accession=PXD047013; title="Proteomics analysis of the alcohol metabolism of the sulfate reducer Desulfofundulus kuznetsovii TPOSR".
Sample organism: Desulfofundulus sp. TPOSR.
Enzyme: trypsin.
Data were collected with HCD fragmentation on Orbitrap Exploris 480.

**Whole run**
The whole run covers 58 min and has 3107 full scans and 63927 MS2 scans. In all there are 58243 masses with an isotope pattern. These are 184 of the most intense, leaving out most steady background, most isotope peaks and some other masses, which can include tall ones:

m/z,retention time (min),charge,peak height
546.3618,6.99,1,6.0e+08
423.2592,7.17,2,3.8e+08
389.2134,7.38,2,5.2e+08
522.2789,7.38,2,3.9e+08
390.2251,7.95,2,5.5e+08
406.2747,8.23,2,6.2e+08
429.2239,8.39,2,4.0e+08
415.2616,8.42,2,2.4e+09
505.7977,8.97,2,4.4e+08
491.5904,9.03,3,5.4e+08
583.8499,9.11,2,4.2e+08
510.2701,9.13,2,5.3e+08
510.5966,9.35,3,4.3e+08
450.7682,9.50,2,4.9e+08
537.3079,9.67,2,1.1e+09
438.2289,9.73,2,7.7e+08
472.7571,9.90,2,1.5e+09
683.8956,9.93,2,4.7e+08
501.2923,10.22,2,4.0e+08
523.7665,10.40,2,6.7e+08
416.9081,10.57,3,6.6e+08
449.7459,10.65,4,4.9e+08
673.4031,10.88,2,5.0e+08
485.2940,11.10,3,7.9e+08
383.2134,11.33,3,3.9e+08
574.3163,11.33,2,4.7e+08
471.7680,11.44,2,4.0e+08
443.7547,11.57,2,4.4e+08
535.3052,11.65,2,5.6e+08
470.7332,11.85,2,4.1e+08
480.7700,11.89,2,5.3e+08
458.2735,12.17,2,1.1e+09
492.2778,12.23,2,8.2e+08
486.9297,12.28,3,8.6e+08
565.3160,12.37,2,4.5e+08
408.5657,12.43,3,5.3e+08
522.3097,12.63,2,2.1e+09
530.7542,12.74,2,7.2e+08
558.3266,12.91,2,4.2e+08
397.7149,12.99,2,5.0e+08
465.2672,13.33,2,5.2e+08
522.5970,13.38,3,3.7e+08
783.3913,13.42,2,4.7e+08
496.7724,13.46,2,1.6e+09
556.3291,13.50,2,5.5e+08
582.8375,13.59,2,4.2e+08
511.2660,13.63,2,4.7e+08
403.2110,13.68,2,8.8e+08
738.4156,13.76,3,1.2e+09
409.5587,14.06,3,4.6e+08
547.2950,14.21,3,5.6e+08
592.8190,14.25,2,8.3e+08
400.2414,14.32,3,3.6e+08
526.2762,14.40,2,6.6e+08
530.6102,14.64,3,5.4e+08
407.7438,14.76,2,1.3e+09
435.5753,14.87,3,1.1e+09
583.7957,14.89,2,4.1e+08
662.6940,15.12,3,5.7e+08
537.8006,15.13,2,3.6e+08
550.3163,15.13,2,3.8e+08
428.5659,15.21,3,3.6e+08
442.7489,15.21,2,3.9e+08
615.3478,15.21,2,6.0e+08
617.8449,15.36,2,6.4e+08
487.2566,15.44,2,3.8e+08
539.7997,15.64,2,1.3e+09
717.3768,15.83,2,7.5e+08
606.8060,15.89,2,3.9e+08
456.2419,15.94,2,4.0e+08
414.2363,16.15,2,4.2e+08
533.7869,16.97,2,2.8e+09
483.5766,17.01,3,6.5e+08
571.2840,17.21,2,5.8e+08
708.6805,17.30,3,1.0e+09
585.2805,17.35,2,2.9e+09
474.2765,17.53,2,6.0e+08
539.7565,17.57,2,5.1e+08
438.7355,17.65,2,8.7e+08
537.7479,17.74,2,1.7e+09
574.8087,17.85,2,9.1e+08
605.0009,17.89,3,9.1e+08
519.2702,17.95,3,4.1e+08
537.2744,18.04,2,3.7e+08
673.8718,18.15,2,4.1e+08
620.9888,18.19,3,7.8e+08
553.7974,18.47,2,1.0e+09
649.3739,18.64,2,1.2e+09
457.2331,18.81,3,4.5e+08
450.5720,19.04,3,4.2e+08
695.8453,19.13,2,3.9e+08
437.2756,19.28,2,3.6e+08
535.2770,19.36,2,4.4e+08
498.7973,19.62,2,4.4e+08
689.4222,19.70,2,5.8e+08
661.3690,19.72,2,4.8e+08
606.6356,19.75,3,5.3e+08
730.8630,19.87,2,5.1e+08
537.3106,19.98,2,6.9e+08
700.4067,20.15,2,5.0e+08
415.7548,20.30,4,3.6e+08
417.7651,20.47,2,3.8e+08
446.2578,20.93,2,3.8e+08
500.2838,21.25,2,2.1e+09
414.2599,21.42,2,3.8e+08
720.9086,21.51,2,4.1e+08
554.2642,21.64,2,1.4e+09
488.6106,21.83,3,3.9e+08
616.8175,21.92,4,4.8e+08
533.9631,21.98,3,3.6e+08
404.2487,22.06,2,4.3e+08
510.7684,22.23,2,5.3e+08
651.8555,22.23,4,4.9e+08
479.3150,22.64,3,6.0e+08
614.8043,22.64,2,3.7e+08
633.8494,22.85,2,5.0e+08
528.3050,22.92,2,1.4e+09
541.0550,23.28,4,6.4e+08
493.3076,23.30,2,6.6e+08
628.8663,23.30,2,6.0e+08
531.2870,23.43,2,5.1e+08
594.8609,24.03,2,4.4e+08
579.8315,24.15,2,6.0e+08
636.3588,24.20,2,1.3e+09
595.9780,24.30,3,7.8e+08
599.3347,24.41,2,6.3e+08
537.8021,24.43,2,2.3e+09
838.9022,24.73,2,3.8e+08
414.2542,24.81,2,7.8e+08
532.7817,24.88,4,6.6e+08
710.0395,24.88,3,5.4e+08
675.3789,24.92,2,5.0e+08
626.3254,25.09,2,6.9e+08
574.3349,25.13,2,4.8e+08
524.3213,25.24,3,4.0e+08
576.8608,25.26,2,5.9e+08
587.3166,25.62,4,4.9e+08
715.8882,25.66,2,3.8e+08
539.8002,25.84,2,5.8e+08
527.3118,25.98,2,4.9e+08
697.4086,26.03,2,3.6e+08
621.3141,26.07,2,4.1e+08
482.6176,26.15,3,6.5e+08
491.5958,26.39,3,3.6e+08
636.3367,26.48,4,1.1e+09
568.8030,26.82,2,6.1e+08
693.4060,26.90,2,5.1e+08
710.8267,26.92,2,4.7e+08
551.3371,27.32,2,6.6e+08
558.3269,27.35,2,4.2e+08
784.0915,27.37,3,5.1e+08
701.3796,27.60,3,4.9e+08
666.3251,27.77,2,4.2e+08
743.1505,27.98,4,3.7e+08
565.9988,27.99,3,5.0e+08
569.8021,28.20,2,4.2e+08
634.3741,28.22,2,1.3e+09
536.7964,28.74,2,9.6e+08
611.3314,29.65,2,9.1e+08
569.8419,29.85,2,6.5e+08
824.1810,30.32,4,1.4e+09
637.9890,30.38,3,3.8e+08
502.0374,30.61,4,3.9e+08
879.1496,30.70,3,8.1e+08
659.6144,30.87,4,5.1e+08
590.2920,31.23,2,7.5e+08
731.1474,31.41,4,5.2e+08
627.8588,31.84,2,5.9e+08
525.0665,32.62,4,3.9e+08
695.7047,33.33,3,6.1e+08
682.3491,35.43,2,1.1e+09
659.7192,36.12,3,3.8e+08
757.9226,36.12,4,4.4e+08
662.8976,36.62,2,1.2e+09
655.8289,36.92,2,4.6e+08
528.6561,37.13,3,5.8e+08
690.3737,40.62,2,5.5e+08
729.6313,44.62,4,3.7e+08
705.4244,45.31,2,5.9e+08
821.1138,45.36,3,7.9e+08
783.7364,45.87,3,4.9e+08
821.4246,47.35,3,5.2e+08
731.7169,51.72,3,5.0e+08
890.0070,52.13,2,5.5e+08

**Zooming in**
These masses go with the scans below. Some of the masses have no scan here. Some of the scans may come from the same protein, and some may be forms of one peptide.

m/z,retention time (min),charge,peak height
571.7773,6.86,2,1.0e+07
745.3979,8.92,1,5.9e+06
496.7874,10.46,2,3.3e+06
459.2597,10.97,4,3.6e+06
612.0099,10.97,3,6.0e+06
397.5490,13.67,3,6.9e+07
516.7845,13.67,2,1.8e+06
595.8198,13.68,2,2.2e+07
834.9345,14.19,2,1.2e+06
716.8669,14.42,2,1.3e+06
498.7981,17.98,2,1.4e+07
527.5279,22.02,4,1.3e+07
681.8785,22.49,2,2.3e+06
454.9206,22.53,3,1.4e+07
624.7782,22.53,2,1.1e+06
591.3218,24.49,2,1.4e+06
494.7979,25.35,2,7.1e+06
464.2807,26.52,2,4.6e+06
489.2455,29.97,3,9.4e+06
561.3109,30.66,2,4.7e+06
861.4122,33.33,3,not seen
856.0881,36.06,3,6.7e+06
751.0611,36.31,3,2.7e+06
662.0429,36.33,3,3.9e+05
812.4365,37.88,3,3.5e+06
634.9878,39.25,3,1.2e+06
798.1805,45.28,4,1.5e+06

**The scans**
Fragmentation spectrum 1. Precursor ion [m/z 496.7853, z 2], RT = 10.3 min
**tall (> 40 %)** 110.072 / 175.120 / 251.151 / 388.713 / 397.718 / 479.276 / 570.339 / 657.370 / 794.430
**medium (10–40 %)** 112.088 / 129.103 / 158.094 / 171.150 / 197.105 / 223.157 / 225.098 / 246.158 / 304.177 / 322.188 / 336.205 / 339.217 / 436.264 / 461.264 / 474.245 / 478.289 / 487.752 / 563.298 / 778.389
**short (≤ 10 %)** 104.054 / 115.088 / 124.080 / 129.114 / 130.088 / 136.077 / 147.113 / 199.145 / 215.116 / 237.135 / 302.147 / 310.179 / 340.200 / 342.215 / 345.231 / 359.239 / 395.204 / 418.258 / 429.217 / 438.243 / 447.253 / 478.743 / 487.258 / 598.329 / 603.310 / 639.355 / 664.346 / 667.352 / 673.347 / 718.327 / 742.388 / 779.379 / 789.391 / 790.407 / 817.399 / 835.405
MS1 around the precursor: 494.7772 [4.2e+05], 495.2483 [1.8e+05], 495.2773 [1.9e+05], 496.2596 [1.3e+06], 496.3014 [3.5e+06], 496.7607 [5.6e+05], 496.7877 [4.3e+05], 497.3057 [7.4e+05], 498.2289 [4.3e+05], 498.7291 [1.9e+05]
Fragment ions: 175.12 is y1 +R, 246.16 is y2 +A, 359.24 is y3 +L, 570.34 is y5 +PN, 657.37 is y6 +S, 794.43 is y7 +H, 397.72 is y7²⁺, 447.25 is y8²⁺ +V, 199.15 is b2 +VV, 336.21 is b3 +H, 158.09 is y1-NH3, 342.22 is y3-NH3, 639.36 is y6-H2O, 388.71 is y7-H2O²⁺, 438.24 is y8-H2O²⁺, 171.15 is a2, 197.11 is int(HS-CO), 225.10 is int(HS), 237.14 is int(VH), 110.07 is immonium H, 112.09 is immonium R-NH3, 129.11 is immonium R
What it could be: {"VVHSPNLAR": "99%"}
Protein: Glutamate synthase domain-containing protein 2 (SAMN02745219_02632, A0A1M6JKA8, Desulfofundulus thermosubterraneus)
Probably co-isolated: GRNTPFSGR (2+), giving 563.30 is y5, 664.35 is y6, 673.35 is b6, 778.39 is y7, 817.40 is b8

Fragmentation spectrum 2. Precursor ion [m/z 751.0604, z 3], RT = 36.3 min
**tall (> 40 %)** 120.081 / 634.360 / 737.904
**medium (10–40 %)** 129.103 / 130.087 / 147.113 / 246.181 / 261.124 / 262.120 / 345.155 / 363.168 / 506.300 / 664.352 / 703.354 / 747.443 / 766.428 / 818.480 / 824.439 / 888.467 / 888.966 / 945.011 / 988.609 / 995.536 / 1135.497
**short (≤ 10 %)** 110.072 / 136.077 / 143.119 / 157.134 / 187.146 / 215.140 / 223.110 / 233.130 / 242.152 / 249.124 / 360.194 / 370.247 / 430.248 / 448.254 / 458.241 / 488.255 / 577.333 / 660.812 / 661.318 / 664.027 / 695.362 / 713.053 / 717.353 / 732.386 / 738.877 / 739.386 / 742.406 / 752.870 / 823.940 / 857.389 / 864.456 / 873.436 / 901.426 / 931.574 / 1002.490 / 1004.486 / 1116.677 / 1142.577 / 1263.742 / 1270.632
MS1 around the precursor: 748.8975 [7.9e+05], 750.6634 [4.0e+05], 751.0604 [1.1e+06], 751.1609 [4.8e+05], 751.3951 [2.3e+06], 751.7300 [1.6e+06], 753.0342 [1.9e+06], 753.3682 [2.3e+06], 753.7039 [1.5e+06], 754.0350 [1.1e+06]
Fragment ions: 147.11 is y1 +K, 246.18 is y2 +V, 506.30 is y4 +PY, 577.33 is y5 +A, 634.36 is y6 +G, 747.44 is y7 +I, 818.48 is y8 +A, 931.57 is y9 +L, 1116.68 is y11 +KG, 1263.74 is y12 +F, 766.43 is y14²⁺ +HM, 823.94 is y15²⁺ +D, 888.47 is y16²⁺ +E, 945.01 is y17²⁺ +L, 995.54 is y18²⁺ +T, 664.03 is y18³⁺, 262.12 is b3 +GGF, 363.17 is b4 +T, 857.39 is b8, 1135.50 is b10 +MF, 660.81 is b12²⁺ +KG, 717.35 is b13²⁺ +L, 752.87 is b14²⁺ +A, 873.44 is b17²⁺ +IGA, 129.10 is y1-H2O, 130.09 is y1-NH3, 345.16 is b4-H2O, 458.24 is b5-H2O, 187.15 is int(TL-CO), 215.14 is int(TL), 233.13 is int(PY-CO), 242.15 is int(GLA), 249.12 is int(FT), 261.12 is int(PY), 360.19 is int(PYV), 370.25 is int(KGLA), 110.07 is immonium H, 120.08 is immonium F, 136.08 is immonium Y, 661.32 is b12²⁺ M+1, 824.44 is y15²⁺ M+1, 888.97 is y16²⁺ M+1
What it could be: {"GGFTLEDHMFKGLAIGAPYVK": "99%"}
Protein: Glutamate synthase domain-containing protein 2 (SAMN02745219_02632, A0A1M6JKA8, Desulfofundulus thermosubterraneus)

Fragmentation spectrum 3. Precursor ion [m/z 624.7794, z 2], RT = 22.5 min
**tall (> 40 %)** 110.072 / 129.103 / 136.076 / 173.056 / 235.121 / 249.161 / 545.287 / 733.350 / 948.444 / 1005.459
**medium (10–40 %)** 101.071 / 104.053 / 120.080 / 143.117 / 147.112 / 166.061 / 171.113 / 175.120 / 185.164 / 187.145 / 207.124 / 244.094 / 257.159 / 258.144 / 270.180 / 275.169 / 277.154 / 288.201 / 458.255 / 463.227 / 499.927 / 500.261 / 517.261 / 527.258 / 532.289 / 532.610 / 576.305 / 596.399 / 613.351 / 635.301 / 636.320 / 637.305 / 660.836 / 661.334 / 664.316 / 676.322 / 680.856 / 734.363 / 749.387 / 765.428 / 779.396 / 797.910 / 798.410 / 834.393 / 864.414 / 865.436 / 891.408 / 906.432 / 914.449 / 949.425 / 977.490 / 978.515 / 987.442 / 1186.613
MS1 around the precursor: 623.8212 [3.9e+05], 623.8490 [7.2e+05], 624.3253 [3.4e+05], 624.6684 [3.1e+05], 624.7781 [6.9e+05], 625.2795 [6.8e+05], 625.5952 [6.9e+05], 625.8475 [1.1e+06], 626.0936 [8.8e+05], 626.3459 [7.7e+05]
Fragment ions: 175.12 is y1 +R, 458.26 is y3 +PW, 545.29 is y4 +S, 676.32 is y5 +M, 733.35 is y6 +G, 834.39 is y7 +T, 891.41 is y8 +G, 948.44 is y9 +G, 1005.46 is y10 +G, 173.06 is b2 +DG, 244.09 is b3 +A, 987.44 is y10-H2O, 104.05 is immonium M
What it could be: {"DGAGGGTGMSPWR": "99%"}
Protein: Glutamate synthase domain-containing protein 2 (SAMN02745219_02632, A0A1M6JKA8, Desulfofundulus thermosubterraneus)

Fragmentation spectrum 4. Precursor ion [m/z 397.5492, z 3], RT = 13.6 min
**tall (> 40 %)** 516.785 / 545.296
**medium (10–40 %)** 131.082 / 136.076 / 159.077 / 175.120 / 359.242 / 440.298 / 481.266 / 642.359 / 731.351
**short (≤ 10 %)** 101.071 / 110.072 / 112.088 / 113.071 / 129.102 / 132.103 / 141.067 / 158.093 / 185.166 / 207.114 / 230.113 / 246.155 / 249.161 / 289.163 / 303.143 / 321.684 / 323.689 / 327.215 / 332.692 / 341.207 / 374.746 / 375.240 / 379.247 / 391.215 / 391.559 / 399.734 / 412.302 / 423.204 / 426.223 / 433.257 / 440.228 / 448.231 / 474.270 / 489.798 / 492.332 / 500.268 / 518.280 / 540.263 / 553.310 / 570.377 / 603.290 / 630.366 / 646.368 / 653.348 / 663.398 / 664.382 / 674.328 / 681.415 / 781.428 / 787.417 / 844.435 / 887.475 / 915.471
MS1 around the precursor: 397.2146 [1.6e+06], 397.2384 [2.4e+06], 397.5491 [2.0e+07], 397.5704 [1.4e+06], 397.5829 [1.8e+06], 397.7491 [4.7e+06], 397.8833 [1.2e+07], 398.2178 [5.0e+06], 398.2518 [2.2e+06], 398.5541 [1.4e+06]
Fragment ions: 175.12 is y1 +R, 246.16 is y2 +A, 359.24 is y3 +L, 474.27 is y4 +D, 642.36 is y6 +PA, 321.68 is y6²⁺, 399.73 is y7²⁺ +R, 481.27 is y8²⁺ +Y, 516.79 is y9²⁺ +A, 159.08 is b2 +TG, 230.11 is b3 +A, 158.09 is y1-NH3, 781.43 is y7-NH3, 141.07 is b2-H2O, 131.08 is a2, 440.23 is int(RPAD), 448.23 is int(GAYR), 112.09 is immonium R-NH3, 136.08 is immonium Y
What it could be: {"TGAYRPADLAR": "98%"}
Protein: Glutamate synthase domain-containing protein 2 (SAMN02745219_02632, A0A1M6JKA8, Desulfofundulus thermosubterraneus)
Probably co-isolated: RGLLPLNHNR (3+), giving 289.16 is y2, 327.22 is b3, 426.22 is y3, 440.30 is b4, 540.26 is y4, 653.35 is y5

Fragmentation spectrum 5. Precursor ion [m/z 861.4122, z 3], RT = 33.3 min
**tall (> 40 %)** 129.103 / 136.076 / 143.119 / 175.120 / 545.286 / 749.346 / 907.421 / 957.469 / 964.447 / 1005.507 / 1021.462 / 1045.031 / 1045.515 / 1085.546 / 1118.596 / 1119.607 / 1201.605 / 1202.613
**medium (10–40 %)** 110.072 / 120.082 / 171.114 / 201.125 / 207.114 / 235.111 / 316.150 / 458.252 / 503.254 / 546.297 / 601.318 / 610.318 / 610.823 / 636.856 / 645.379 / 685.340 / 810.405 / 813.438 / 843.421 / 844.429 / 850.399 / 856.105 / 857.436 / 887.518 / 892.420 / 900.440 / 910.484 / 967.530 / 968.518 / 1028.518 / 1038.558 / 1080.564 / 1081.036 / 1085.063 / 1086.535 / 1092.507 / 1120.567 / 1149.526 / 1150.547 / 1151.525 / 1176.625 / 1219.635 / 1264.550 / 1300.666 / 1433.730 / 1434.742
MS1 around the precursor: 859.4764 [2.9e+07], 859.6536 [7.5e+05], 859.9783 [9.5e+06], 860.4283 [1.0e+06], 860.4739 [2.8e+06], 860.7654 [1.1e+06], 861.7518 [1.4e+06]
Relative to scan 3, this peptide measures about 1333.67 Da heavier. Shared peaks include scan 3's y1, y3 and y4.
Fragment ions: 175.12 is y1 +R, 458.25 is y3 +PW, 545.29 is y4 +S, 749.35 is y6 +GM(ox), 850.40 is y7 +T, 907.42 is y8 +G, 964.45 is y9 +G, 1021.46 is y10 +G, 1092.51 is y11 +A, 1149.53 is y12 +G, 1264.55 is y13 +D, 235.11 is b2 +YA, 892.42 is b8, 1005.51 is b9 +L, 503.25 is b9²⁺, 1118.60 is b10 +L, 1219.64 is b11 +T, 610.32 is b11²⁺, 1433.73 is b13 +VD, 843.42 is y8-CH4SO, 900.44 is y9-CH4SO, 1201.61 is b11-H2O, 1202.61 is b11-NH3, 601.32 is b11-H2O²⁺, 1300.67 is b12-H2O, 207.11 is a2, 201.13 is int(TV), 316.15 is int(TVD), 136.08 is immonium Y, 610.82 is b11²⁺ M+1, 1119.61 is b10 M+1, 1434.74 is b13 M+1
What it could be: {"YASDARLDLLTVDGAGGGTGM(ox)SPWR": "90%"}
Protein: Glutamate synthase domain-containing protein 2 (SAMN02745219_02632, A0A1M6JKA8, Desulfofundulus thermosubterraneus)

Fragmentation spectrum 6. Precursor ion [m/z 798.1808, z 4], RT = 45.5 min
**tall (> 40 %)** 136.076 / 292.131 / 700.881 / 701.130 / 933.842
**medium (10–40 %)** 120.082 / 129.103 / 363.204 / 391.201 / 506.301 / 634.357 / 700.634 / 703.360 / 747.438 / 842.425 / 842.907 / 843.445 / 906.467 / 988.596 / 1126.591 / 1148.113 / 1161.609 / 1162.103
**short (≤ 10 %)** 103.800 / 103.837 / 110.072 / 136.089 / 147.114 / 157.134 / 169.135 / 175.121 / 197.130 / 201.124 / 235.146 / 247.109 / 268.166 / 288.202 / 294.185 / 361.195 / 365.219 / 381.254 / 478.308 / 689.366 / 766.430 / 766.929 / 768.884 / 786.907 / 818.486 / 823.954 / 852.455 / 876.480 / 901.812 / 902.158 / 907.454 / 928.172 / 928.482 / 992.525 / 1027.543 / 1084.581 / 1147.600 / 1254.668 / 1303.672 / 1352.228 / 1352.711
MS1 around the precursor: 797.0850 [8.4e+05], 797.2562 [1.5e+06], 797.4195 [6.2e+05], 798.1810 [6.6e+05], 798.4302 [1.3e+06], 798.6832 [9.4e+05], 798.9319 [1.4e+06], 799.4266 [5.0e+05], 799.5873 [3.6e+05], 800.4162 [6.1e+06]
Compared with scan 2, this peptide measures about 938.53 Da heavier. Recurring here: that scan's y1, y4, y6, y7, y8, y14²⁺ and y15²⁺.
Fragment ions: 147.11 is y1 +K, 506.30 is y4 +PYV, 634.36 is y6 +GA, 747.44 is y7 +I, 818.49 is y8 +A, 988.60 is y10 +GL, 766.43 is y14²⁺, 823.95 is y15²⁺ +D, 1161.61 is y22²⁺, 933.84 is y27³⁺, 292.13 is b3 +GAY, 391.20 is b4 +V, 129.10 is y1-H2O, 363.20 is a4, 169.14 is int(VP-CO), 197.13 is int(VP), 268.17 is int(PVA), 294.19 is int(VPP), 365.22 is int(PPVA), 381.25 is int(PVAI), 478.31 is int(PPVAI), 110.07 is immonium H, 120.08 is immonium F, 136.08 is immonium Y, 766.93 is y14²⁺ M+1, 1162.10 is y22²⁺ M+1
What it could be: {"GAYVPPVAIAGGFTLEDHMFKGLAIGAPYVK": "90%"}
Protein: Glutamate synthase domain-containing protein 2 (SAMN02745219_02632, A0A1M6JKA8, Desulfofundulus thermosubterraneus)

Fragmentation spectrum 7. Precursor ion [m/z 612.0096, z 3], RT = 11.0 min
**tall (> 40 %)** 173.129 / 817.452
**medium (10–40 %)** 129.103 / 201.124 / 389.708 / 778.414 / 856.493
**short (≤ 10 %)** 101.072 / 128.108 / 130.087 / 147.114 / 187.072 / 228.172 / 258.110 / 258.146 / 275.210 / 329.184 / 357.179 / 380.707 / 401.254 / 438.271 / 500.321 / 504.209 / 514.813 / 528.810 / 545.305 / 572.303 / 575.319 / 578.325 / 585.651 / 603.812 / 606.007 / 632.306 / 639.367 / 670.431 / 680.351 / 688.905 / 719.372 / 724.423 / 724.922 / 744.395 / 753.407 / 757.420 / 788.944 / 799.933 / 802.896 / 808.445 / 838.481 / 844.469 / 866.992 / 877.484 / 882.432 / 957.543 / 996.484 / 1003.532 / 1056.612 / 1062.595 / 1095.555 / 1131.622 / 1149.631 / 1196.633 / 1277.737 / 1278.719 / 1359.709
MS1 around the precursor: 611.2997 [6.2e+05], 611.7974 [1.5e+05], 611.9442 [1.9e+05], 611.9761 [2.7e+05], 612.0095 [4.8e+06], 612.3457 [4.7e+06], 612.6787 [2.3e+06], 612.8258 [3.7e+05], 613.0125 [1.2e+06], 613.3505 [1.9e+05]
Fragment ions: 147.11 is y1 +K, 275.21 is y2 +K, 438.27 is y3 +Y, 778.41 is y6 +PNE, 389.71 is y6²⁺, 877.48 is y7 +V, 1062.60 is y9 +GK, 1149.63 is y10 +S, 575.32 is y10²⁺, 1277.74 is y11 +K, 639.37 is y11²⁺, 688.91 is y12²⁺ +V, 724.42 is y13²⁺ +A, 788.94 is y14²⁺ +E, 817.45 is y15²⁺ +G, 545.31 is y15³⁺, 866.99 is y16²⁺ +V, 578.33 is y16³⁺, 201.12 is b2 +TV, 258.15 is b3 +G, 957.54 is b10, 1056.61 is b11 +V, 528.81 is b11²⁺, 844.47 is b16²⁺, 129.10 is y1-H2O, 130.09 is y1-NH3, 380.71 is y6-H2O²⁺, 1131.62 is y10-H2O, 808.45 is y15-H2O²⁺, 173.13 is a2, 606.01 is parent-H2O³⁺, 187.07 is int(GE), 258.11 is int(GEA), 357.18 is int(VGEA), 401.25 is int(KSGK), 504.21 is int(PNEY), 632.31 is int(PNEYK), 724.92 is y13²⁺ M+1
What it could be: {"TVGEAVKSGKVPNEYKK": "99%"}
Protein: Glutamate synthase domain-containing protein 2 (SAMN02745219_02632, A0A1M6JKA8, Desulfofundulus thermosubterraneus)
Probably co-isolated: KVNYTVENTR (2+), giving 228.17 is b2, 719.37 is y6, 882.43 is y7, 996.48 is y8, 1095.56 is y9

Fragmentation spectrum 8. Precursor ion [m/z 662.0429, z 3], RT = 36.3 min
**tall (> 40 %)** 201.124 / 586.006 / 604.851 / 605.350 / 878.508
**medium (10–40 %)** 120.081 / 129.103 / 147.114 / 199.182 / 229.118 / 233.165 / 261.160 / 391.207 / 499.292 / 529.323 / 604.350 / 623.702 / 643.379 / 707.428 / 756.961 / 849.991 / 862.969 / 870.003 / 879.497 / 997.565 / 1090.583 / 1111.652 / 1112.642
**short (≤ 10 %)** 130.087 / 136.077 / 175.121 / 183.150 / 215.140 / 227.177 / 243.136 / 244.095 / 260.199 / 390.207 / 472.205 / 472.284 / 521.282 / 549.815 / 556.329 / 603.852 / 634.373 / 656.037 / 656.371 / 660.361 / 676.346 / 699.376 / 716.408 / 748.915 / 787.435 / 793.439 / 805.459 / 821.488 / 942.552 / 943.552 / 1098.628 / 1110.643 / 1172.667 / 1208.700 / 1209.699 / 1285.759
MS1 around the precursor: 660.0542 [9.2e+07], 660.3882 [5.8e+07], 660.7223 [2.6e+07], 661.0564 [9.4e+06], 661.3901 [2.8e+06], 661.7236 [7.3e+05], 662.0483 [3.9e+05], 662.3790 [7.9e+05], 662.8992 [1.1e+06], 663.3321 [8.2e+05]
Fragment ions: 147.11 is y1 +K, 260.20 is y2 +L, 529.32 is y9²⁺, 1172.67 is y10 +D, 1285.76 is y11 +L, 643.38 is y11²⁺, 707.43 is y12²⁺ +K, 756.96 is y13²⁺ +V, 821.49 is y14²⁺ +E, 849.99 is y15²⁺ +G, 878.51 is y16²⁺ +G, 586.01 is y16³⁺, 623.70 is y17³⁺ +I, 229.12 is b2 +DI, 472.21 is b5 +GGE, 699.38 is b7 +VK, 862.97 is b16²⁺, 129.10 is y1-H2O, 130.09 is y1-NH3, 634.37 is y11-H2O²⁺, 870.00 is y16-NH3²⁺, 201.12 is a2, 656.04 is parent-H2O³⁺, 656.37 is parent-NH3³⁺, 244.10 is int(GGE)
What it could be: {"DIGGEVKLDSLERALQLK": "99%"}
Protein: Glutamate synthase domain-containing protein 2 (SAMN02745219_02632, A0A1M6JKA8, Desulfofundulus thermosubterraneus)

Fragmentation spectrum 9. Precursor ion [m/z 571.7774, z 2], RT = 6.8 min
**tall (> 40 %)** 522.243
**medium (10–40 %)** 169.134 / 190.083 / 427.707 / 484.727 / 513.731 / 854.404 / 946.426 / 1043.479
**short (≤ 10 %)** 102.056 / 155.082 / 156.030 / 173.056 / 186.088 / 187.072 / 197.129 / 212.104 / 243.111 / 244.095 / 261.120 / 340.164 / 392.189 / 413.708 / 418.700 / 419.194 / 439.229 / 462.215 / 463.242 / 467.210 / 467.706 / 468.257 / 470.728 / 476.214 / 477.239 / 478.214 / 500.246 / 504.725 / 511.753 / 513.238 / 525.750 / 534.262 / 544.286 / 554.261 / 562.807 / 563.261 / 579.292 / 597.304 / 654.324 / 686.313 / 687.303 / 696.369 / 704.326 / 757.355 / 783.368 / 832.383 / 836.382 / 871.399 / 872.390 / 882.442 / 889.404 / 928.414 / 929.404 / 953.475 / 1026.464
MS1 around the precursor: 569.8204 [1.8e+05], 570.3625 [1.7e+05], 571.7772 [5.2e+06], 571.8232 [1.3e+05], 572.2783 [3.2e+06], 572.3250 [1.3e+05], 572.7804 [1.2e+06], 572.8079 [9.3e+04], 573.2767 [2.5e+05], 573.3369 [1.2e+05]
Fragment ions: 190.08 is y2 +NG, 261.12 is y3 +A, 704.33 is y7, 832.38 is y8 +Q, 889.40 is y9 +G, 946.43 is y10 +G, 1043.48 is y11 +P, 522.24 is y11²⁺, 197.13 is b2 +VP, 439.23 is b5 +GGQ, 696.37 is b7 +KE, 882.44 is b9 +GE, 953.48 is b10 +A, 477.24 is b10²⁺, 534.26 is b11²⁺ +N, 173.06 is y2-NH3, 243.11 is y3-H2O, 244.10 is y3-NH3, 686.31 is y7-H2O, 687.30 is y7-NH3, 871.40 is y9-H2O, 928.41 is y10-H2O, 929.40 is y10-NH3, 513.24 is y11-H2O²⁺, 513.73 is y11-NH3²⁺, 525.75 is b11-NH3²⁺, 169.13 is a2, 563.26 is parent-NH3²⁺, 155.08 is int(PG), 186.09 is int(GQ), 187.07 is int(EG), 212.10 is int(PGG), 340.16 is int(PGGQ), 468.26 is int(PGGQK), 597.30 is int(PGGQKE), 102.06 is immonium E
What it could be: {"VPGGQKEGEANG": "99%"}
Protein: 2-oxoglutarate ferredoxin oxidoreductase subunit beta (SAMN02745219_02101, A0A1M6HU90, Desulfofundulus thermosubterraneus)

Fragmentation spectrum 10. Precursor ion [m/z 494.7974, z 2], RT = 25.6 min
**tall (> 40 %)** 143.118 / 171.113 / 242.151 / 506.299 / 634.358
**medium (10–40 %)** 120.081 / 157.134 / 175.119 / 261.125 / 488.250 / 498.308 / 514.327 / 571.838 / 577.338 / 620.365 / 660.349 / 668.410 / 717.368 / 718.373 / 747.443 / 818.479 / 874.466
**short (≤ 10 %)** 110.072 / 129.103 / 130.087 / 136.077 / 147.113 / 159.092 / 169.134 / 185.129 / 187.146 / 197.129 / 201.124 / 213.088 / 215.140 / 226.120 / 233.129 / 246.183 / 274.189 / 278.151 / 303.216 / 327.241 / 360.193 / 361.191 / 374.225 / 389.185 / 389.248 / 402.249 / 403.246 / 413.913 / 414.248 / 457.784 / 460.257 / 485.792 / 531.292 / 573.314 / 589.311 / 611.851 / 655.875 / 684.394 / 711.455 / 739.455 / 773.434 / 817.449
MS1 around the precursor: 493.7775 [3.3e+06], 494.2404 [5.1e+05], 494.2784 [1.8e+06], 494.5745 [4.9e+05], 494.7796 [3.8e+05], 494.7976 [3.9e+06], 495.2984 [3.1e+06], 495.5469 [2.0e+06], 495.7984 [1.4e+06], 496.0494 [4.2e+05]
Relative to scan 2, the neutral mass is about 1262.58 Da lighter. The peaks in common include that scan's y1, y2, y4, y5, y6, y7 and y8.
Fragment ions: 147.11 is y1 +K, 246.18 is y2 +V, 506.30 is y4 +PY, 577.34 is y5 +A, 634.36 is y6 +G, 747.44 is y7 +I, 374.23 is y7²⁺, 818.48 is y8 +A, 171.11 is b2 +GL, 242.15 is b3 +A, 129.10 is y1-H2O, 130.09 is y1-NH3, 143.12 is a2, 485.79 is parent-H2O²⁺, 157.13 is int(LA-CO), 185.13 is int(LA), 226.12 is int(GAP), 233.13 is int(PY-CO), 261.13 is int(PY), 360.19 is int(PYV), 389.19 is int(GAPY), 136.08 is immonium Y
What it could be: {"GLAIGAPYVK": "99%"}
Protein: Glutamate synthase domain-containing protein 2 (SAMN02745219_02632, A0A1M6JKA8, Desulfofundulus thermosubterraneus)

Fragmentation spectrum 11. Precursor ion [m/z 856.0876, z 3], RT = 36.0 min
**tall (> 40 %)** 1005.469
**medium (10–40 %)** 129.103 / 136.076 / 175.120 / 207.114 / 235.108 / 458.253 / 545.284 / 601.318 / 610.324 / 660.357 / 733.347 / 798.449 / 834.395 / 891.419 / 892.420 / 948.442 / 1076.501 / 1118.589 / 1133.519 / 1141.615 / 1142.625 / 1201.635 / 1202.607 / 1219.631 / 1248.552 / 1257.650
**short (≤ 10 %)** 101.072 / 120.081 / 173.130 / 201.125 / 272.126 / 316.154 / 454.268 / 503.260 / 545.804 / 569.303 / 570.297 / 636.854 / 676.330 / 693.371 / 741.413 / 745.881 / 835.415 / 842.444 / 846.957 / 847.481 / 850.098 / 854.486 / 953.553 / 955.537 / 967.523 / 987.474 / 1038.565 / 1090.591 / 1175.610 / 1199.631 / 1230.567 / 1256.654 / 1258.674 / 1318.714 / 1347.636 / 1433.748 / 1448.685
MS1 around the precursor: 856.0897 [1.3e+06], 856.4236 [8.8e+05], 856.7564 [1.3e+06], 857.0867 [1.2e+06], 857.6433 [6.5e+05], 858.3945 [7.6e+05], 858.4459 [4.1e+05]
Compared with scan 5, this peptide measures about 15.97 Da lighter. The peaks in common include scan 5's b9²⁺, b10, b11, b11²⁺, b13, y1, y3 and y4. Shifted by that mass: scan 5's y10 to 1005.47, y13 to 1248.55.
Fragment ions: 175.12 is y1 +R, 458.25 is y3 +PW, 545.28 is y4 +S, 676.33 is y5 +M, 733.35 is y6 +G, 834.40 is y7 +T, 891.42 is y8 +G, 948.44 is y9 +G, 1005.47 is y10 +G, 1076.50 is y11 +A, 1133.52 is y12 +G, 1248.55 is y13 +D, 1347.64 is y14 +V, 1448.69 is y15 +T, 235.11 is b2 +YA, 892.42 is b8, 503.26 is b9²⁺ +L, 1118.59 is b10 +L, 1219.63 is b11 +T, 610.32 is b11²⁺, 1318.71 is b12 +V, 1433.75 is b13 +D, 745.88 is b14²⁺ +G, 987.47 is b9-H2O, 1201.64 is b11-H2O, 1202.61 is b11-NH3, 601.32 is b11-H2O²⁺, 207.11 is a2, 1090.59 is a10, 850.10 is parent-H2O³⁺, 173.13 is int(TV-CO), 201.13 is int(TV), 272.13 is int(VDG), 316.15 is int(TVD), 136.08 is immonium Y
What it could be: {"YASDARLDLLTVDGAGGGTGMSPWR": "99%"}
Protein: Glutamate synthase domain-containing protein 2 (SAMN02745219_02632, A0A1M6JKA8, Desulfofundulus thermosubterraneus)

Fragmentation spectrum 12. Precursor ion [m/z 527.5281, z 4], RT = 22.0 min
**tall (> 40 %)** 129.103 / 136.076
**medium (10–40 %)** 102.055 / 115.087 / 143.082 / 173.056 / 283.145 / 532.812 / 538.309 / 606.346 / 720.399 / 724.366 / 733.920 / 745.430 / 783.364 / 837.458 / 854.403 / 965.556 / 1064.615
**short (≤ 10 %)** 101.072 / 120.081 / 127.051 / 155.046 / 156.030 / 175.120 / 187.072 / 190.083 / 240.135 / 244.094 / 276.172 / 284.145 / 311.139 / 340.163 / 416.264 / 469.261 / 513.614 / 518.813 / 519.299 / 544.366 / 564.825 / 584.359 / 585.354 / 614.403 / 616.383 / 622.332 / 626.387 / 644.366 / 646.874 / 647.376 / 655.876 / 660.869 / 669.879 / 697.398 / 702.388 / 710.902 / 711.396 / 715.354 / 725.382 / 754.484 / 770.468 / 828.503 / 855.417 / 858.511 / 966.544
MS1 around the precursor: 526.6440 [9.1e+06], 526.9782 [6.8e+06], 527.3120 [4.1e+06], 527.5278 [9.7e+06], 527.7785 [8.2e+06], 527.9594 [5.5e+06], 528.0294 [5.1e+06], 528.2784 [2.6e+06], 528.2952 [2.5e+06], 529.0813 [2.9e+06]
Fragment ions: 190.08 is y2 +NG, 311.14 is b2 +YF, 538.31 is b4 +KV, 724.37 is b6 +GE, 837.46 is b7 +I, 965.56 is b8 +K, 1064.62 is b9 +V, 532.81 is b9²⁺, 702.39 is b13²⁺, 173.06 is y2-NH3, 244.09 is y3-NH3, 283.15 is a2, 340.16 is int(PGGQ), 101.07 is immonium Q, 102.06 is immonium E, 120.08 is immonium F, 136.08 is immonium Y
What it could be: {"YFKVGEIKVPGGQKEGEANG": "90%"}
Protein: 2-oxoglutarate ferredoxin oxidoreductase subunit beta (SAMN02745219_02101, A0A1M6HU90, Desulfofundulus thermosubterraneus)

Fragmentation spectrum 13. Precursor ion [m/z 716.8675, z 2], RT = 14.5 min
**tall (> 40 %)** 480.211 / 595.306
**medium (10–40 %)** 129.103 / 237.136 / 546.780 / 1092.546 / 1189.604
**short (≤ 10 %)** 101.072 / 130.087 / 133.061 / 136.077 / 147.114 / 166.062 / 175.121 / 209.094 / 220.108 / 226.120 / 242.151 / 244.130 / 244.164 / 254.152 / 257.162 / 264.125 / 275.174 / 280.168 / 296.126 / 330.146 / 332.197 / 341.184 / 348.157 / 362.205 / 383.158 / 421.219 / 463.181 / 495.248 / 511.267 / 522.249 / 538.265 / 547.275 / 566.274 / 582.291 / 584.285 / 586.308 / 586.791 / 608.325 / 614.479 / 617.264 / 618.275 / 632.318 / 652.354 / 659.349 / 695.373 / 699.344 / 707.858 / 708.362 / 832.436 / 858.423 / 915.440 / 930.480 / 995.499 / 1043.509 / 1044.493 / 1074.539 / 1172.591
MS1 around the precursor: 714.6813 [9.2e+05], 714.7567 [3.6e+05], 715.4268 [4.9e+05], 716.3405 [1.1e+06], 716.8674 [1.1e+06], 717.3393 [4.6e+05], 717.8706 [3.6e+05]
Fragment ions: 147.11 is y1 +K, 275.17 is y2 +Q, 332.20 is y3 +G, 582.29 is y5 +SY, 695.37 is y6 +L, 832.44 is y7 +H, 995.50 is y8 +Y, 1092.55 is y9 +P, 546.78 is y9²⁺, 1189.60 is y10 +P, 595.31 is y10²⁺, 659.35 is y11²⁺ +K, 244.13 is b2 +DK, 341.18 is b3 +P, 129.10 is y1-H2O, 130.09 is y1-NH3, 257.16 is y2-H2O, 1074.54 is y9-H2O, 538.27 is y9-NH3²⁺, 586.31 is y10-H2O²⁺, 586.79 is y10-NH3²⁺, 226.12 is b2-H2O, 707.86 is parent-H2O²⁺, 511.27 is int(PYHL), 608.33 is int(PPYHL), 101.07 is immonium Q, 136.08 is immonium Y, 708.36 is parent-H2O²⁺ M+1
What it could be: {"DKPPYHLSYGQK": "99%"}
Protein: ABC transporter ATP-binding protein (SAMN02745219_03426, A0A1M6MGD6, Desulfofundulus thermosubterraneus)

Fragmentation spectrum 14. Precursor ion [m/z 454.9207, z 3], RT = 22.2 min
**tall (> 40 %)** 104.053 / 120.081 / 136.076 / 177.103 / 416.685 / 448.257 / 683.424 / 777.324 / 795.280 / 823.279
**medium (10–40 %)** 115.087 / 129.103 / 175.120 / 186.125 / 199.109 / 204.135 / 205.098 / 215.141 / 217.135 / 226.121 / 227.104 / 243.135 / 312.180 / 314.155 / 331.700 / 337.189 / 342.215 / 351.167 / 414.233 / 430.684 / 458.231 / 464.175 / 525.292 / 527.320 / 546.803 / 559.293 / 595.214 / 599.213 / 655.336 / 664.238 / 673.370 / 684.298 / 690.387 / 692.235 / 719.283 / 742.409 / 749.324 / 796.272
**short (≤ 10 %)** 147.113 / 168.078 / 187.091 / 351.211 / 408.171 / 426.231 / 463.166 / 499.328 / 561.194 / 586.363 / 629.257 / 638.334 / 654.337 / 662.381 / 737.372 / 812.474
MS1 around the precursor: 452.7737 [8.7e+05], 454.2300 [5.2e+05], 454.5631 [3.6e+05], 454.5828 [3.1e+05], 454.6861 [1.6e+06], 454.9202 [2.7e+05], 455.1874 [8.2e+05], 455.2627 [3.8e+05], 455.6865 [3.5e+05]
Fragment ions: 147.11 is y1 +K, 204.14 is y2 +G, 448.26 is y4 +PF, 673.37 is y6 +PQ, 337.19 is y6²⁺, 186.13 is b2 +GK, 414.23 is b4 +EV, 527.32 is b5 +L, 690.39 is b6 +Y, 129.10 is y1-H2O, 559.29 is y5-NH3, 199.11 is b4-NH3²⁺, 499.33 is a5, 120.08 is immonium F, 136.08 is immonium Y
What it could be: {"GKEVLYPQPFGK": "99%"}
Protein: Glutamate synthase domain-containing protein 2 (SAMN02745219_02632, A0A1M6JKA8, Desulfofundulus thermosubterraneus)

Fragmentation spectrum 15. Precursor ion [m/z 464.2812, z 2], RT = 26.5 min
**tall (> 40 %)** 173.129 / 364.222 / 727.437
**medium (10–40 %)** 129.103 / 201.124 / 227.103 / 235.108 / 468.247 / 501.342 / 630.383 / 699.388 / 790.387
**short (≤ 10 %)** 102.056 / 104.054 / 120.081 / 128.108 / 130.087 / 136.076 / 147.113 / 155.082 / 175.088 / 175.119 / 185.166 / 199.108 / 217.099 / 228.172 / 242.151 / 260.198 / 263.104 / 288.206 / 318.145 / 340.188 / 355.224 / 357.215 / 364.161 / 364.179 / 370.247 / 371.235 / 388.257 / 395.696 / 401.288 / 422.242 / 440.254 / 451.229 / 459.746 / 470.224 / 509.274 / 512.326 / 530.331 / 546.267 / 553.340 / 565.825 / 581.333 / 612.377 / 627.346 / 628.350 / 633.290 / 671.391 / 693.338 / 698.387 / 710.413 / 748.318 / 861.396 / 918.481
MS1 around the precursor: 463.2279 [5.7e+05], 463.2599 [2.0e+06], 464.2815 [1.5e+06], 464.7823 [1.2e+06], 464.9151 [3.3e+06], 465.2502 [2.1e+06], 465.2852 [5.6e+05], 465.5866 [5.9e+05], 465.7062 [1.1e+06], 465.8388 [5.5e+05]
Fragment ions: 147.11 is y1 +K, 260.20 is y2 +L, 388.26 is y3 +Q, 501.34 is y4 +L, 630.38 is y5 +E, 727.44 is y6 +P, 364.22 is y6²⁺, 201.12 is b2 +SL, 129.10 is y1-H2O, 130.09 is y1-NH3, 370.25 is y3-H2O, 612.38 is y5-H2O, 710.41 is y6-NH3, 173.13 is a2, 199.11 is int(PE-CO), 227.10 is int(PE), 242.15 is int(LQ), 340.19 is int(LPE), 468.25 is int(PELQ), 581.33 is int(PELQL), 102.06 is immonium E
What it could be: {"SLPELQLK": "99%"}
Protein: ABC transporter ATP-binding protein (SAMN02745219_03426, A0A1M6MGD6, Desulfofundulus thermosubterraneus)
Probably co-isolated: DFIVKPFQQDR (3+), giving 175.12 is y1, 263.10 is b2, 546.27 is y4, 693.34 is y5, 790.39 is y6, 918.48 is y7

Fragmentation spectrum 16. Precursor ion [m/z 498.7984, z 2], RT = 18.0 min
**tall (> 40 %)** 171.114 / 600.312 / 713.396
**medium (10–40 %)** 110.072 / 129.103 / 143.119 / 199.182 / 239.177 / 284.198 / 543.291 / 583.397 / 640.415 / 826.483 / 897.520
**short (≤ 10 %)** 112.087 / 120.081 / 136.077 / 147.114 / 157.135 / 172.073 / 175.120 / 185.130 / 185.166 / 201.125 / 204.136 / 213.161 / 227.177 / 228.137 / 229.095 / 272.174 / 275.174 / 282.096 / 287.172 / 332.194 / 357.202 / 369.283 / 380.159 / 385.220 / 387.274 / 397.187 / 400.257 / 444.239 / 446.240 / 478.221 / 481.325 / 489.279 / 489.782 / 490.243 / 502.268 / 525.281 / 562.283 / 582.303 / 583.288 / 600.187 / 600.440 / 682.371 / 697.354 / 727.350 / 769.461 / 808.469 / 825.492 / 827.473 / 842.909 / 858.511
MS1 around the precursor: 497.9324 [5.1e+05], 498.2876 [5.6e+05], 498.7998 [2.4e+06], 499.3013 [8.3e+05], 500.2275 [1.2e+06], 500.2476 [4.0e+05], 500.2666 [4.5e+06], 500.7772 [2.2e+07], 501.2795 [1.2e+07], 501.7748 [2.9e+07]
Fragment ions: 147.11 is y1 +K, 204.14 is y2 +G, 275.17 is y3 +A, 332.19 is y4 +G, 446.24 is y5 +N, 543.29 is y6 +P, 600.31 is y7 +G, 713.40 is y8 +L, 357.20 is y8²⁺, 826.48 is y9 +L, 897.52 is y10 +A, 171.11 is b2 +VA, 284.20 is b3 +L, 129.10 is y1-H2O, 583.29 is y7-NH3, 143.12 is a2, 157.14 is int(AL-CO), 172.07 is int(NG), 185.13 is int(AL), 199.18 is int(LL-CO), 227.18 is int(LL), 397.19 is int(PNGAG)
What it could be: {"VALLGPNGAGK": "95%"}
Protein: ABC transporter ATP-binding protein (SAMN02745219_03426, A0A1M6MGD6, Desulfofundulus thermosubterraneus)

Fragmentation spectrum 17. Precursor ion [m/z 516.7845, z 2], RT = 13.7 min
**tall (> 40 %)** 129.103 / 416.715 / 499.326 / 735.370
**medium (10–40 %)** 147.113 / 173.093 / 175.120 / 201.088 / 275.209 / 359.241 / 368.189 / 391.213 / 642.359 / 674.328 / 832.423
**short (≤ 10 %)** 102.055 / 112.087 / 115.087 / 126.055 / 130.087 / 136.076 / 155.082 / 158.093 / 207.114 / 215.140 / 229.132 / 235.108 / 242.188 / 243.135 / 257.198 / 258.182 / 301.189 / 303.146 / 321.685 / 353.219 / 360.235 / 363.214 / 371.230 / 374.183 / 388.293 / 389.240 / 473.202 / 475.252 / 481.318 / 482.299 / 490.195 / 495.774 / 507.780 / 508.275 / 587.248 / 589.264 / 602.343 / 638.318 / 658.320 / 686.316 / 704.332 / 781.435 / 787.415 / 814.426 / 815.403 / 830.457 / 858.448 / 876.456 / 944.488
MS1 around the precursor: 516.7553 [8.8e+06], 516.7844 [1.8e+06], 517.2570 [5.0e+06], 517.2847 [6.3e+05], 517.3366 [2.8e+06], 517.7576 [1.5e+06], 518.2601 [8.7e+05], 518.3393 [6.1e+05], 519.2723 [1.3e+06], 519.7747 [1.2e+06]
Relative to scan 4, this peptide measures about 158.07 Da lighter. The two peak together, so the shorter may have broken off the longer in the ion source. The peaks in common include that scan's y1, y3, y6 and y6²⁺.
Fragment ions: 175.12 is y1 +R, 359.24 is y3 +LA, 642.36 is y6 +PAD, 321.69 is y6²⁺, 235.11 is b2 +AY, 391.21 is b3 +R, 674.33 is b6 +PAD, 787.42 is b7 +L, 858.45 is b8 +A, 158.09 is y1-NH3, 229.13 is y2-NH3, 781.44 is y7-NH3, 374.18 is b3-NH3, 207.11 is a2, 363.21 is a3, 830.46 is a8, 507.78 is parent-H2O²⁺, 508.28 is parent-NH3²⁺, 112.09 is immonium R-NH3, 136.08 is immonium Y
What it could be: {"AYRPADLAR": "95%"}
Protein: Glutamate synthase domain-containing protein 2 (SAMN02745219_02632, A0A1M6JKA8, Desulfofundulus thermosubterraneus)

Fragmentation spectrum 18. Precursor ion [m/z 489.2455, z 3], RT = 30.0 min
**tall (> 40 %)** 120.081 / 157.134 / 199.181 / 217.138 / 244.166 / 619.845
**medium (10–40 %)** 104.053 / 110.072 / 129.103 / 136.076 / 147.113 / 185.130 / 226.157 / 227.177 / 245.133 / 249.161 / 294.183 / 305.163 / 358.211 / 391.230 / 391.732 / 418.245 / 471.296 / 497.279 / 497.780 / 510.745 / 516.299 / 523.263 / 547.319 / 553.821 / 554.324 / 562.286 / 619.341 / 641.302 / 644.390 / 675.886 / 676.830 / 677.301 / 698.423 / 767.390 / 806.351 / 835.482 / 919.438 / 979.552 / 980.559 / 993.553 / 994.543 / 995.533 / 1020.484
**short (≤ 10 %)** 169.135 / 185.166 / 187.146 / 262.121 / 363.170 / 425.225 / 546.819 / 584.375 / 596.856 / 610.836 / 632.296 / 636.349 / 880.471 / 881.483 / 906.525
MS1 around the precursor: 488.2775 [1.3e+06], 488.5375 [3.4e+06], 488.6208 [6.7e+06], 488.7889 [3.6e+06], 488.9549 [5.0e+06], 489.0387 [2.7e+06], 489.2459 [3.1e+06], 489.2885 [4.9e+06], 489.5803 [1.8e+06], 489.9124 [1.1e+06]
Fragment ions: 147.11 is y1 +K, 294.18 is y2 +F, 425.23 is y3 +M, 562.29 is y4 +H, 677.30 is y5 +D, 806.35 is y6 +E, 919.44 is y7 +L, 1020.48 is y8 +T, 510.75 is y8²⁺, 641.30 is y11²⁺ +GGF, 676.83 is y12²⁺ +A, 185.13 is b2 +IA, 129.10 is y1-H2O, 632.30 is y11-H2O²⁺, 157.13 is a2, 262.12 is int(GGF), 363.17 is int(GGFT), 104.05 is immonium M, 110.07 is immonium H, 120.08 is immonium F
What it could be: {"IAGGFTLEDHMFK": "99%"}
Protein: Glutamate synthase domain-containing protein 2 (SAMN02745219_02632, A0A1M6JKA8, Desulfofundulus thermosubterraneus)

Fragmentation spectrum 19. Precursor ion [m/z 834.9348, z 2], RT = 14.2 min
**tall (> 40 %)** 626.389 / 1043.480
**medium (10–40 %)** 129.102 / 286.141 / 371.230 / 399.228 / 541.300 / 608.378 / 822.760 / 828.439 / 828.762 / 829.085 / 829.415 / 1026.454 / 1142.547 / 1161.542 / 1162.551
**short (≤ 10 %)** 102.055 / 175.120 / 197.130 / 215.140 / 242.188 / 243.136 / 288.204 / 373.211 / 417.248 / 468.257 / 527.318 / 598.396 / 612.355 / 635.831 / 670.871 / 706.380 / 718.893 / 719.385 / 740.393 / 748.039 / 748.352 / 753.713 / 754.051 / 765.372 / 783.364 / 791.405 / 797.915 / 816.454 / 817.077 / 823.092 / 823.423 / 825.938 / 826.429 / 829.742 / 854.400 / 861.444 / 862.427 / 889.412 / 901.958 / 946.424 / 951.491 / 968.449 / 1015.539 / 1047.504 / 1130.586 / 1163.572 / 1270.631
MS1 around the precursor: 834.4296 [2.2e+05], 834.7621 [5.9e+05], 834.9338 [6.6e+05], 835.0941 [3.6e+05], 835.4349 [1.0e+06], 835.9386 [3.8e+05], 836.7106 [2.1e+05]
Against scan 12, this peptide measures about 438.23 Da lighter. Moved by the same mass: scan 12's b6 to 286.14 (b3 here), b7 to 399.23 (b4 here), b8 to 527.32 (b5 here), b9 to 626.39 (b6 here).
Fragment ions: 889.41 is y9, 946.42 is y10 +G, 1043.48 is y11 +P, 1142.55 is y12 +V, 1270.63 is y13 +K, 635.83 is y13²⁺, 286.14 is b3 +VGE, 399.23 is b4 +I, 527.32 is b5 +K, 626.39 is b6 +V, 740.39 is b15²⁺, 1026.45 is y11-NH3, 608.38 is b6-H2O, 129.10 is a2, 371.23 is a4, 598.40 is a6, 825.94 is parent-H2O²⁺, 826.43 is parent-NH3²⁺, 197.13 is int(VP), 215.14 is int(EI-CO), 242.19 is int(IK), 243.14 is int(EI), 468.26 is int(PGGQK), 102.06 is immonium E
What it could be: {"VGEIKVPGGQKEGEANG": "90%"}
Protein: 2-oxoglutarate ferredoxin oxidoreductase subunit beta (SAMN02745219_02101, A0A1M6HU90, Desulfofundulus thermosubterraneus)

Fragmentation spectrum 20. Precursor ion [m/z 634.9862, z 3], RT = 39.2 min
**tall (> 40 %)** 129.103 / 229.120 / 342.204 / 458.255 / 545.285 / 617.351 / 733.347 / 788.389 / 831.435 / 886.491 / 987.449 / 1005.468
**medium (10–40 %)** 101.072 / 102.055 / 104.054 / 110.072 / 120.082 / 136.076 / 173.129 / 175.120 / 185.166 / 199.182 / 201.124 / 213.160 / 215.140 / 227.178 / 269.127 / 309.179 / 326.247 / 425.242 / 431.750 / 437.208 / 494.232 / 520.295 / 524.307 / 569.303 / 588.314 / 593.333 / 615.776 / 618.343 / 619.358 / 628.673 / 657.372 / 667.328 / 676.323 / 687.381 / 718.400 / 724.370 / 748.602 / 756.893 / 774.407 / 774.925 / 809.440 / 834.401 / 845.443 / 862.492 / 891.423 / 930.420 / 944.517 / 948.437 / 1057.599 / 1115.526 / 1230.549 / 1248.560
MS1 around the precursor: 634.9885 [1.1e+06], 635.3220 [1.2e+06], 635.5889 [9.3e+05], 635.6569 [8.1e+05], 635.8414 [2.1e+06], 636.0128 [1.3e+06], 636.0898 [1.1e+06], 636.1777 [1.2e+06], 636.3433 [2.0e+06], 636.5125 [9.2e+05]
Compared with scan 3, this peptide measures about 654.39 Da heavier. Shared peaks include scan 3's y3, y4, y5, y6, y7, y8, y9 and y10.
Fragment ions: 175.12 is y1 +R, 458.26 is y3 +PW, 545.29 is y4 +S, 676.32 is y5 +M, 733.35 is y6 +G, 834.40 is y7 +T, 891.42 is y8 +G, 948.44 is y9 +G, 1005.47 is y10 +G, 1248.56 is y13 +DGA, 229.12 is b2 +LD, 342.20 is b3 +L, 437.21 is y8-H2O²⁺, 930.42 is y9-H2O, 987.45 is y10-H2O, 494.23 is y10-H2O²⁺, 1115.53 is y12-H2O, 1230.55 is y13-H2O, 615.78 is y13-H2O²⁺, 809.44 is b8-H2O, 201.12 is a2, 199.18 is int(LL-CO), 215.14 is int(LT), 227.18 is int(LL), 104.05 is immonium M
What it could be: {"LDLLTVDGAGGGTGMSPWR": "99%"}
Protein: Glutamate synthase domain-containing protein 2 (SAMN02745219_02632, A0A1M6JKA8, Desulfofundulus thermosubterraneus)

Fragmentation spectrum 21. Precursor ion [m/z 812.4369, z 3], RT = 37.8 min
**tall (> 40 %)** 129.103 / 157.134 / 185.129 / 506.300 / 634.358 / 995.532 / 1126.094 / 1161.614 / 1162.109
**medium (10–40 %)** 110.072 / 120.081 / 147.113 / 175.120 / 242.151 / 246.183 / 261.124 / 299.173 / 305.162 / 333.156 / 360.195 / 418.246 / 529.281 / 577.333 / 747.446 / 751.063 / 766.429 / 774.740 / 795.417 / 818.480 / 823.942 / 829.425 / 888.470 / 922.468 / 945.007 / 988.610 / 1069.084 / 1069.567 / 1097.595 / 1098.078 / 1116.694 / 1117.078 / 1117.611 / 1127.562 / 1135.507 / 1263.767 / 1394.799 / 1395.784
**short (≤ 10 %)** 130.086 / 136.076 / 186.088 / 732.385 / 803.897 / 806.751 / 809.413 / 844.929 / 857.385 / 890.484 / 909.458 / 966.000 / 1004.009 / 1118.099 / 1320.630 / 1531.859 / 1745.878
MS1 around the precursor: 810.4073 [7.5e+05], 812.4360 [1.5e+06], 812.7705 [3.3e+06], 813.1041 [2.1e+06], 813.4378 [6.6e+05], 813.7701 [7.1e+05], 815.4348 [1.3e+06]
Against scan 2, this peptide measures about 184.13 Da heavier. Recurring here: that scan's y8, y11, y12, y14²⁺, y15²⁺, y16²⁺, y17²⁺ and y18²⁺. Moved by the same mass, divided by the ion's charge: that scan's b13²⁺ to 809.41 (b15²⁺ here), b14²⁺ to 844.93 (b16²⁺ here).
Fragment ions: 147.11 is y1 +K, 246.18 is y2 +V, 506.30 is y4 +PY, 577.33 is y5 +A, 634.36 is y6 +G, 747.45 is y7 +I, 818.48 is y8 +A, 1116.69 is y11 +KGL, 1263.77 is y12 +F, 1394.80 is y13 +M, 1531.86 is y14 +H, 766.43 is y14²⁺, 823.94 is y15²⁺ +D, 888.47 is y16²⁺ +E, 945.01 is y17²⁺ +L, 995.53 is y18²⁺ +T, 1126.09 is y21²⁺ +GGF, 751.06 is y21³⁺, 1161.61 is y22²⁺ +A, 774.74 is y22³⁺, 185.13 is b2 +IA, 242.15 is b3 +G, 299.17 is b4 +G, 809.41 is b15²⁺, 844.93 is b16²⁺ +A, 129.10 is y1-H2O, 130.09 is y1-NH3, 1117.08 is y21-H2O²⁺, 529.28 is b6-H2O, 157.13 is a2, 806.75 is parent-NH3³⁺, 186.09 is int(AGG), 261.12 is int(PY), 333.16 is int(AGGF), 360.20 is int(PYV), 110.07 is immonium H, 120.08 is immonium F, 136.08 is immonium Y, 1162.11 is y22²⁺ M+1
What it could be: {"IAGGFTLEDHMFKGLAIGAPYVK": "99%"}
Protein: Glutamate synthase domain-containing protein 2 (SAMN02745219_02632, A0A1M6JKA8, Desulfofundulus thermosubterraneus)

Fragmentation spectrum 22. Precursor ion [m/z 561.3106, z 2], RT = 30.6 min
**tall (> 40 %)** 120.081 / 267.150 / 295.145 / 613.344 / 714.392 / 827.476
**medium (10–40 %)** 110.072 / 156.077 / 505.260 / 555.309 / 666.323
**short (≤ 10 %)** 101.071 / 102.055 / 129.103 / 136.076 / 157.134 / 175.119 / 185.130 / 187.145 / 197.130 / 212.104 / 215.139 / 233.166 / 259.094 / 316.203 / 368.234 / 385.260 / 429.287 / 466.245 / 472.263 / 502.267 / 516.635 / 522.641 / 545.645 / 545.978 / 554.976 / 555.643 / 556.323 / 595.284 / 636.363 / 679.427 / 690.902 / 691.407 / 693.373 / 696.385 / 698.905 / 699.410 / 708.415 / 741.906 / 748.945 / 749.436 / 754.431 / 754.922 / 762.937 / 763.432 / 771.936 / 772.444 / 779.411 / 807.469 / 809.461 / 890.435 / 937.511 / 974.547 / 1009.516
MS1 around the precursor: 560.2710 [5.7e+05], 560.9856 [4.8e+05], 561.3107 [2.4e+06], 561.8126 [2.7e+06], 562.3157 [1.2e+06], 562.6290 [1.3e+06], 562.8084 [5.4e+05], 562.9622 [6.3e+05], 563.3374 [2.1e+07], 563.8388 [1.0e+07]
Fragment ions: 175.12 is y1 +R, 385.26 is y3 +PL, 556.32 is y5 +GN, 613.34 is y6 +G, 714.39 is y7 +T, 827.48 is y8 +I, 974.55 is y9 +F, 295.15 is b2 +FF, 368.23 is y3-NH3, 696.39 is y7-H2O, 809.46 is y8-H2O, 267.15 is a2, 187.15 is int(IT-CO), 197.13 is int(IT-H2O), 212.10 is int(NP), 215.14 is int(IT), 120.08 is immonium F
What it could be: {"FFITGGNPLR": "99%"}
Protein: UDP-N-acetylglucosamine 1-carboxyvinyltransferase (murA, A0A1M6CCX6, Desulfofundulus thermosubterraneus)

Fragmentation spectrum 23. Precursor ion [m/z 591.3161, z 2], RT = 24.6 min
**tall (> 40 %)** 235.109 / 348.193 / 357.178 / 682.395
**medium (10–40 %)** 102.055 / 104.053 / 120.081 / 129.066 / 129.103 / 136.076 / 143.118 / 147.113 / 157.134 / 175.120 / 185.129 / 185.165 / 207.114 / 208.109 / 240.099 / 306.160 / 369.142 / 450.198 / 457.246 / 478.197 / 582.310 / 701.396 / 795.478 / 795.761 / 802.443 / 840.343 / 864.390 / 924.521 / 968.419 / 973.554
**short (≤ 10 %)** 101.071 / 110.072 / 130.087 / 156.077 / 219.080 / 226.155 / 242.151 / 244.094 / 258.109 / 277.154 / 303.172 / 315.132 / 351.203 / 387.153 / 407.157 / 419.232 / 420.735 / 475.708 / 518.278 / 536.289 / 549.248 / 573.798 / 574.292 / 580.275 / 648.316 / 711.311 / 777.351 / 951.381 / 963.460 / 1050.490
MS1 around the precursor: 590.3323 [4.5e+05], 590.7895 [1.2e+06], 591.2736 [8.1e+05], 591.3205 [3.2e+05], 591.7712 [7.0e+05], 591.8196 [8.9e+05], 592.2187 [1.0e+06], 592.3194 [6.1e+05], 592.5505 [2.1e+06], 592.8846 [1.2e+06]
Fragment ions: 147.11 is y1 +K, 457.25 is y3 +YF, 682.40 is y5 +PK, 795.48 is y6 +L, 924.52 is y7 +E, 258.11 is b2 +EQ, 387.15 is b3 +E, 129.10 is y1-H2O, 130.09 is y1-NH3, 277.15 is y2-NH3, 518.28 is y8-NH3²⁺, 240.10 is b2-H2O, 369.14 is b3-H2O, 102.06 is a1, 582.31 is parent-H2O²⁺, 536.29 is int(PKYF), 101.07 is immonium Q, 120.08 is immonium F, 136.08 is immonium Y
What it could be: {"EQELPKYFK": "99%"}
Protein: 2-oxoglutarate ferredoxin oxidoreductase subunit beta (SAMN02745219_02101, A0A1M6HU90, Desulfofundulus thermosubterraneus)

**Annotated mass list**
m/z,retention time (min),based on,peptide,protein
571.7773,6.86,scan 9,VPGGQKEGEANG,2-oxoglutarate ferredoxin oxidoreductase subunit beta (A0A1M6HU90)
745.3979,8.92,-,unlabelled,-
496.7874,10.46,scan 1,VVHSPNLAR,Glutamate synthase domain-containing protein 2 (A0A1M6JKA8)
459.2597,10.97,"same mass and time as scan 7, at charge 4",TVGEAVKSGKVPNEYKK,Glutamate synthase domain-containing protein 2 (A0A1M6JKA8)
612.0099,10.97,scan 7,TVGEAVKSGKVPNEYKK,Glutamate synthase domain-containing protein 2 (A0A1M6JKA8)
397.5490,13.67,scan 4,TGAYRPADLAR,Glutamate synthase domain-containing protein 2 (A0A1M6JKA8)
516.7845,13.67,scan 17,AYRPADLAR,Glutamate synthase domain-containing protein 2 (A0A1M6JKA8)
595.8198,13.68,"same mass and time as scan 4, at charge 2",TGAYRPADLAR,Glutamate synthase domain-containing protein 2 (A0A1M6JKA8)
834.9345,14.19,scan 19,VGEIKVPGGQKEGEANG,2-oxoglutarate ferredoxin oxidoreductase subunit beta (A0A1M6HU90)
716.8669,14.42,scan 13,DKPPYHLSYGQK,ABC transporter ATP-binding protein (A0A1M6MGD6)
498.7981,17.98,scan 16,VALLGPNGAGK,ABC transporter ATP-binding protein (A0A1M6MGD6)
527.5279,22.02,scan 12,YFKVGEIKVPGGQKEGEANG,2-oxoglutarate ferredoxin oxidoreductase subunit beta (A0A1M6HU90)
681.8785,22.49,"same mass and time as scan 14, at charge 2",GKEVLYPQPFGK,Glutamate synthase domain-containing protein 2 (A0A1M6JKA8)
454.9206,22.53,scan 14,GKEVLYPQPFGK,Glutamate synthase domain-containing protein 2 (A0A1M6JKA8)
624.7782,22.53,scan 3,DGAGGGTGMSPWR,Glutamate synthase domain-containing protein 2 (A0A1M6JKA8)
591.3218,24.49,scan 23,EQELPKYFK,2-oxoglutarate ferredoxin oxidoreductase subunit beta (A0A1M6HU90)
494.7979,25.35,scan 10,GLAIGAPYVK,Glutamate synthase domain-containing protein 2 (A0A1M6JKA8)
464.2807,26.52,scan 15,SLPELQLK,ABC transporter ATP-binding protein (A0A1M6MGD6)
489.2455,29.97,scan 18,IAGGFTLEDHMFK,Glutamate synthase domain-containing protein 2 (A0A1M6JKA8)
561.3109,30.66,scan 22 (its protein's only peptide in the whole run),FFITGGNPLR,murA (rests on one peptide)
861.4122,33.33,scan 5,YASDARLDLLTVDGAGGGTGM(ox)SPWR,Glutamate synthase domain-containing protein 2 (A0A1M6JKA8)
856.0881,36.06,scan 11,YASDARLDLLTVDGAGGGTGMSPWR,Glutamate synthase domain-containing protein 2 (A0A1M6JKA8)
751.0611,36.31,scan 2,GGFTLEDHMFKGLAIGAPYVK,Glutamate synthase domain-containing protein 2 (A0A1M6JKA8)
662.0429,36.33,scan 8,DIGGEVKLDSLERALQLK,Glutamate synthase domain-containing protein 2 (A0A1M6JKA8)
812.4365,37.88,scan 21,IAGGFTLEDHMFKGLAIGAPYVK,Glutamate synthase domain-containing protein 2 (A0A1M6JKA8)
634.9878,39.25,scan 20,LDLLTVDGAGGGTGMSPWR,Glutamate synthase domain-containing protein 2 (A0A1M6JKA8)
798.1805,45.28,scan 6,GAYVPPVAIAGGFTLEDHMFKGLAIGAPYVK,Glutamate synthase domain-containing protein 2 (A0A1M6JKA8)

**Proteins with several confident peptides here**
- Scans 1, 2, 3, 4, 5, 6, 7, 8, 10, 11, 14, 17, 18, 20 and 21: 14 peptides of Glutamate synthase domain-containing protein 2 (SAMN02745219_02632, A0A1M6JKA8, Desulfofundulus thermosubterraneus). These scans cover residues 50-61, 168-176, 227-244, 304-314, 318-342, 369-399 and 416-432 of its 526 residues.
- Scans 9, 12, 19 and 23: 4 peptides of 2-oxoglutarate ferredoxin oxidoreductase subunit beta (SAMN02745219_02101, A0A1M6HU90, Desulfofundulus thermosubterraneus). These scans cover residues 229-254 of its 254 residues.
- Scans 13, 15 and 16: 3 peptides of ABC transporter ATP-binding protein (SAMN02745219_03426, A0A1M6MGD6, Desulfofundulus thermosubterraneus). These scans cover residues 34-44, 133-144 and 247-254 of its 276 residues.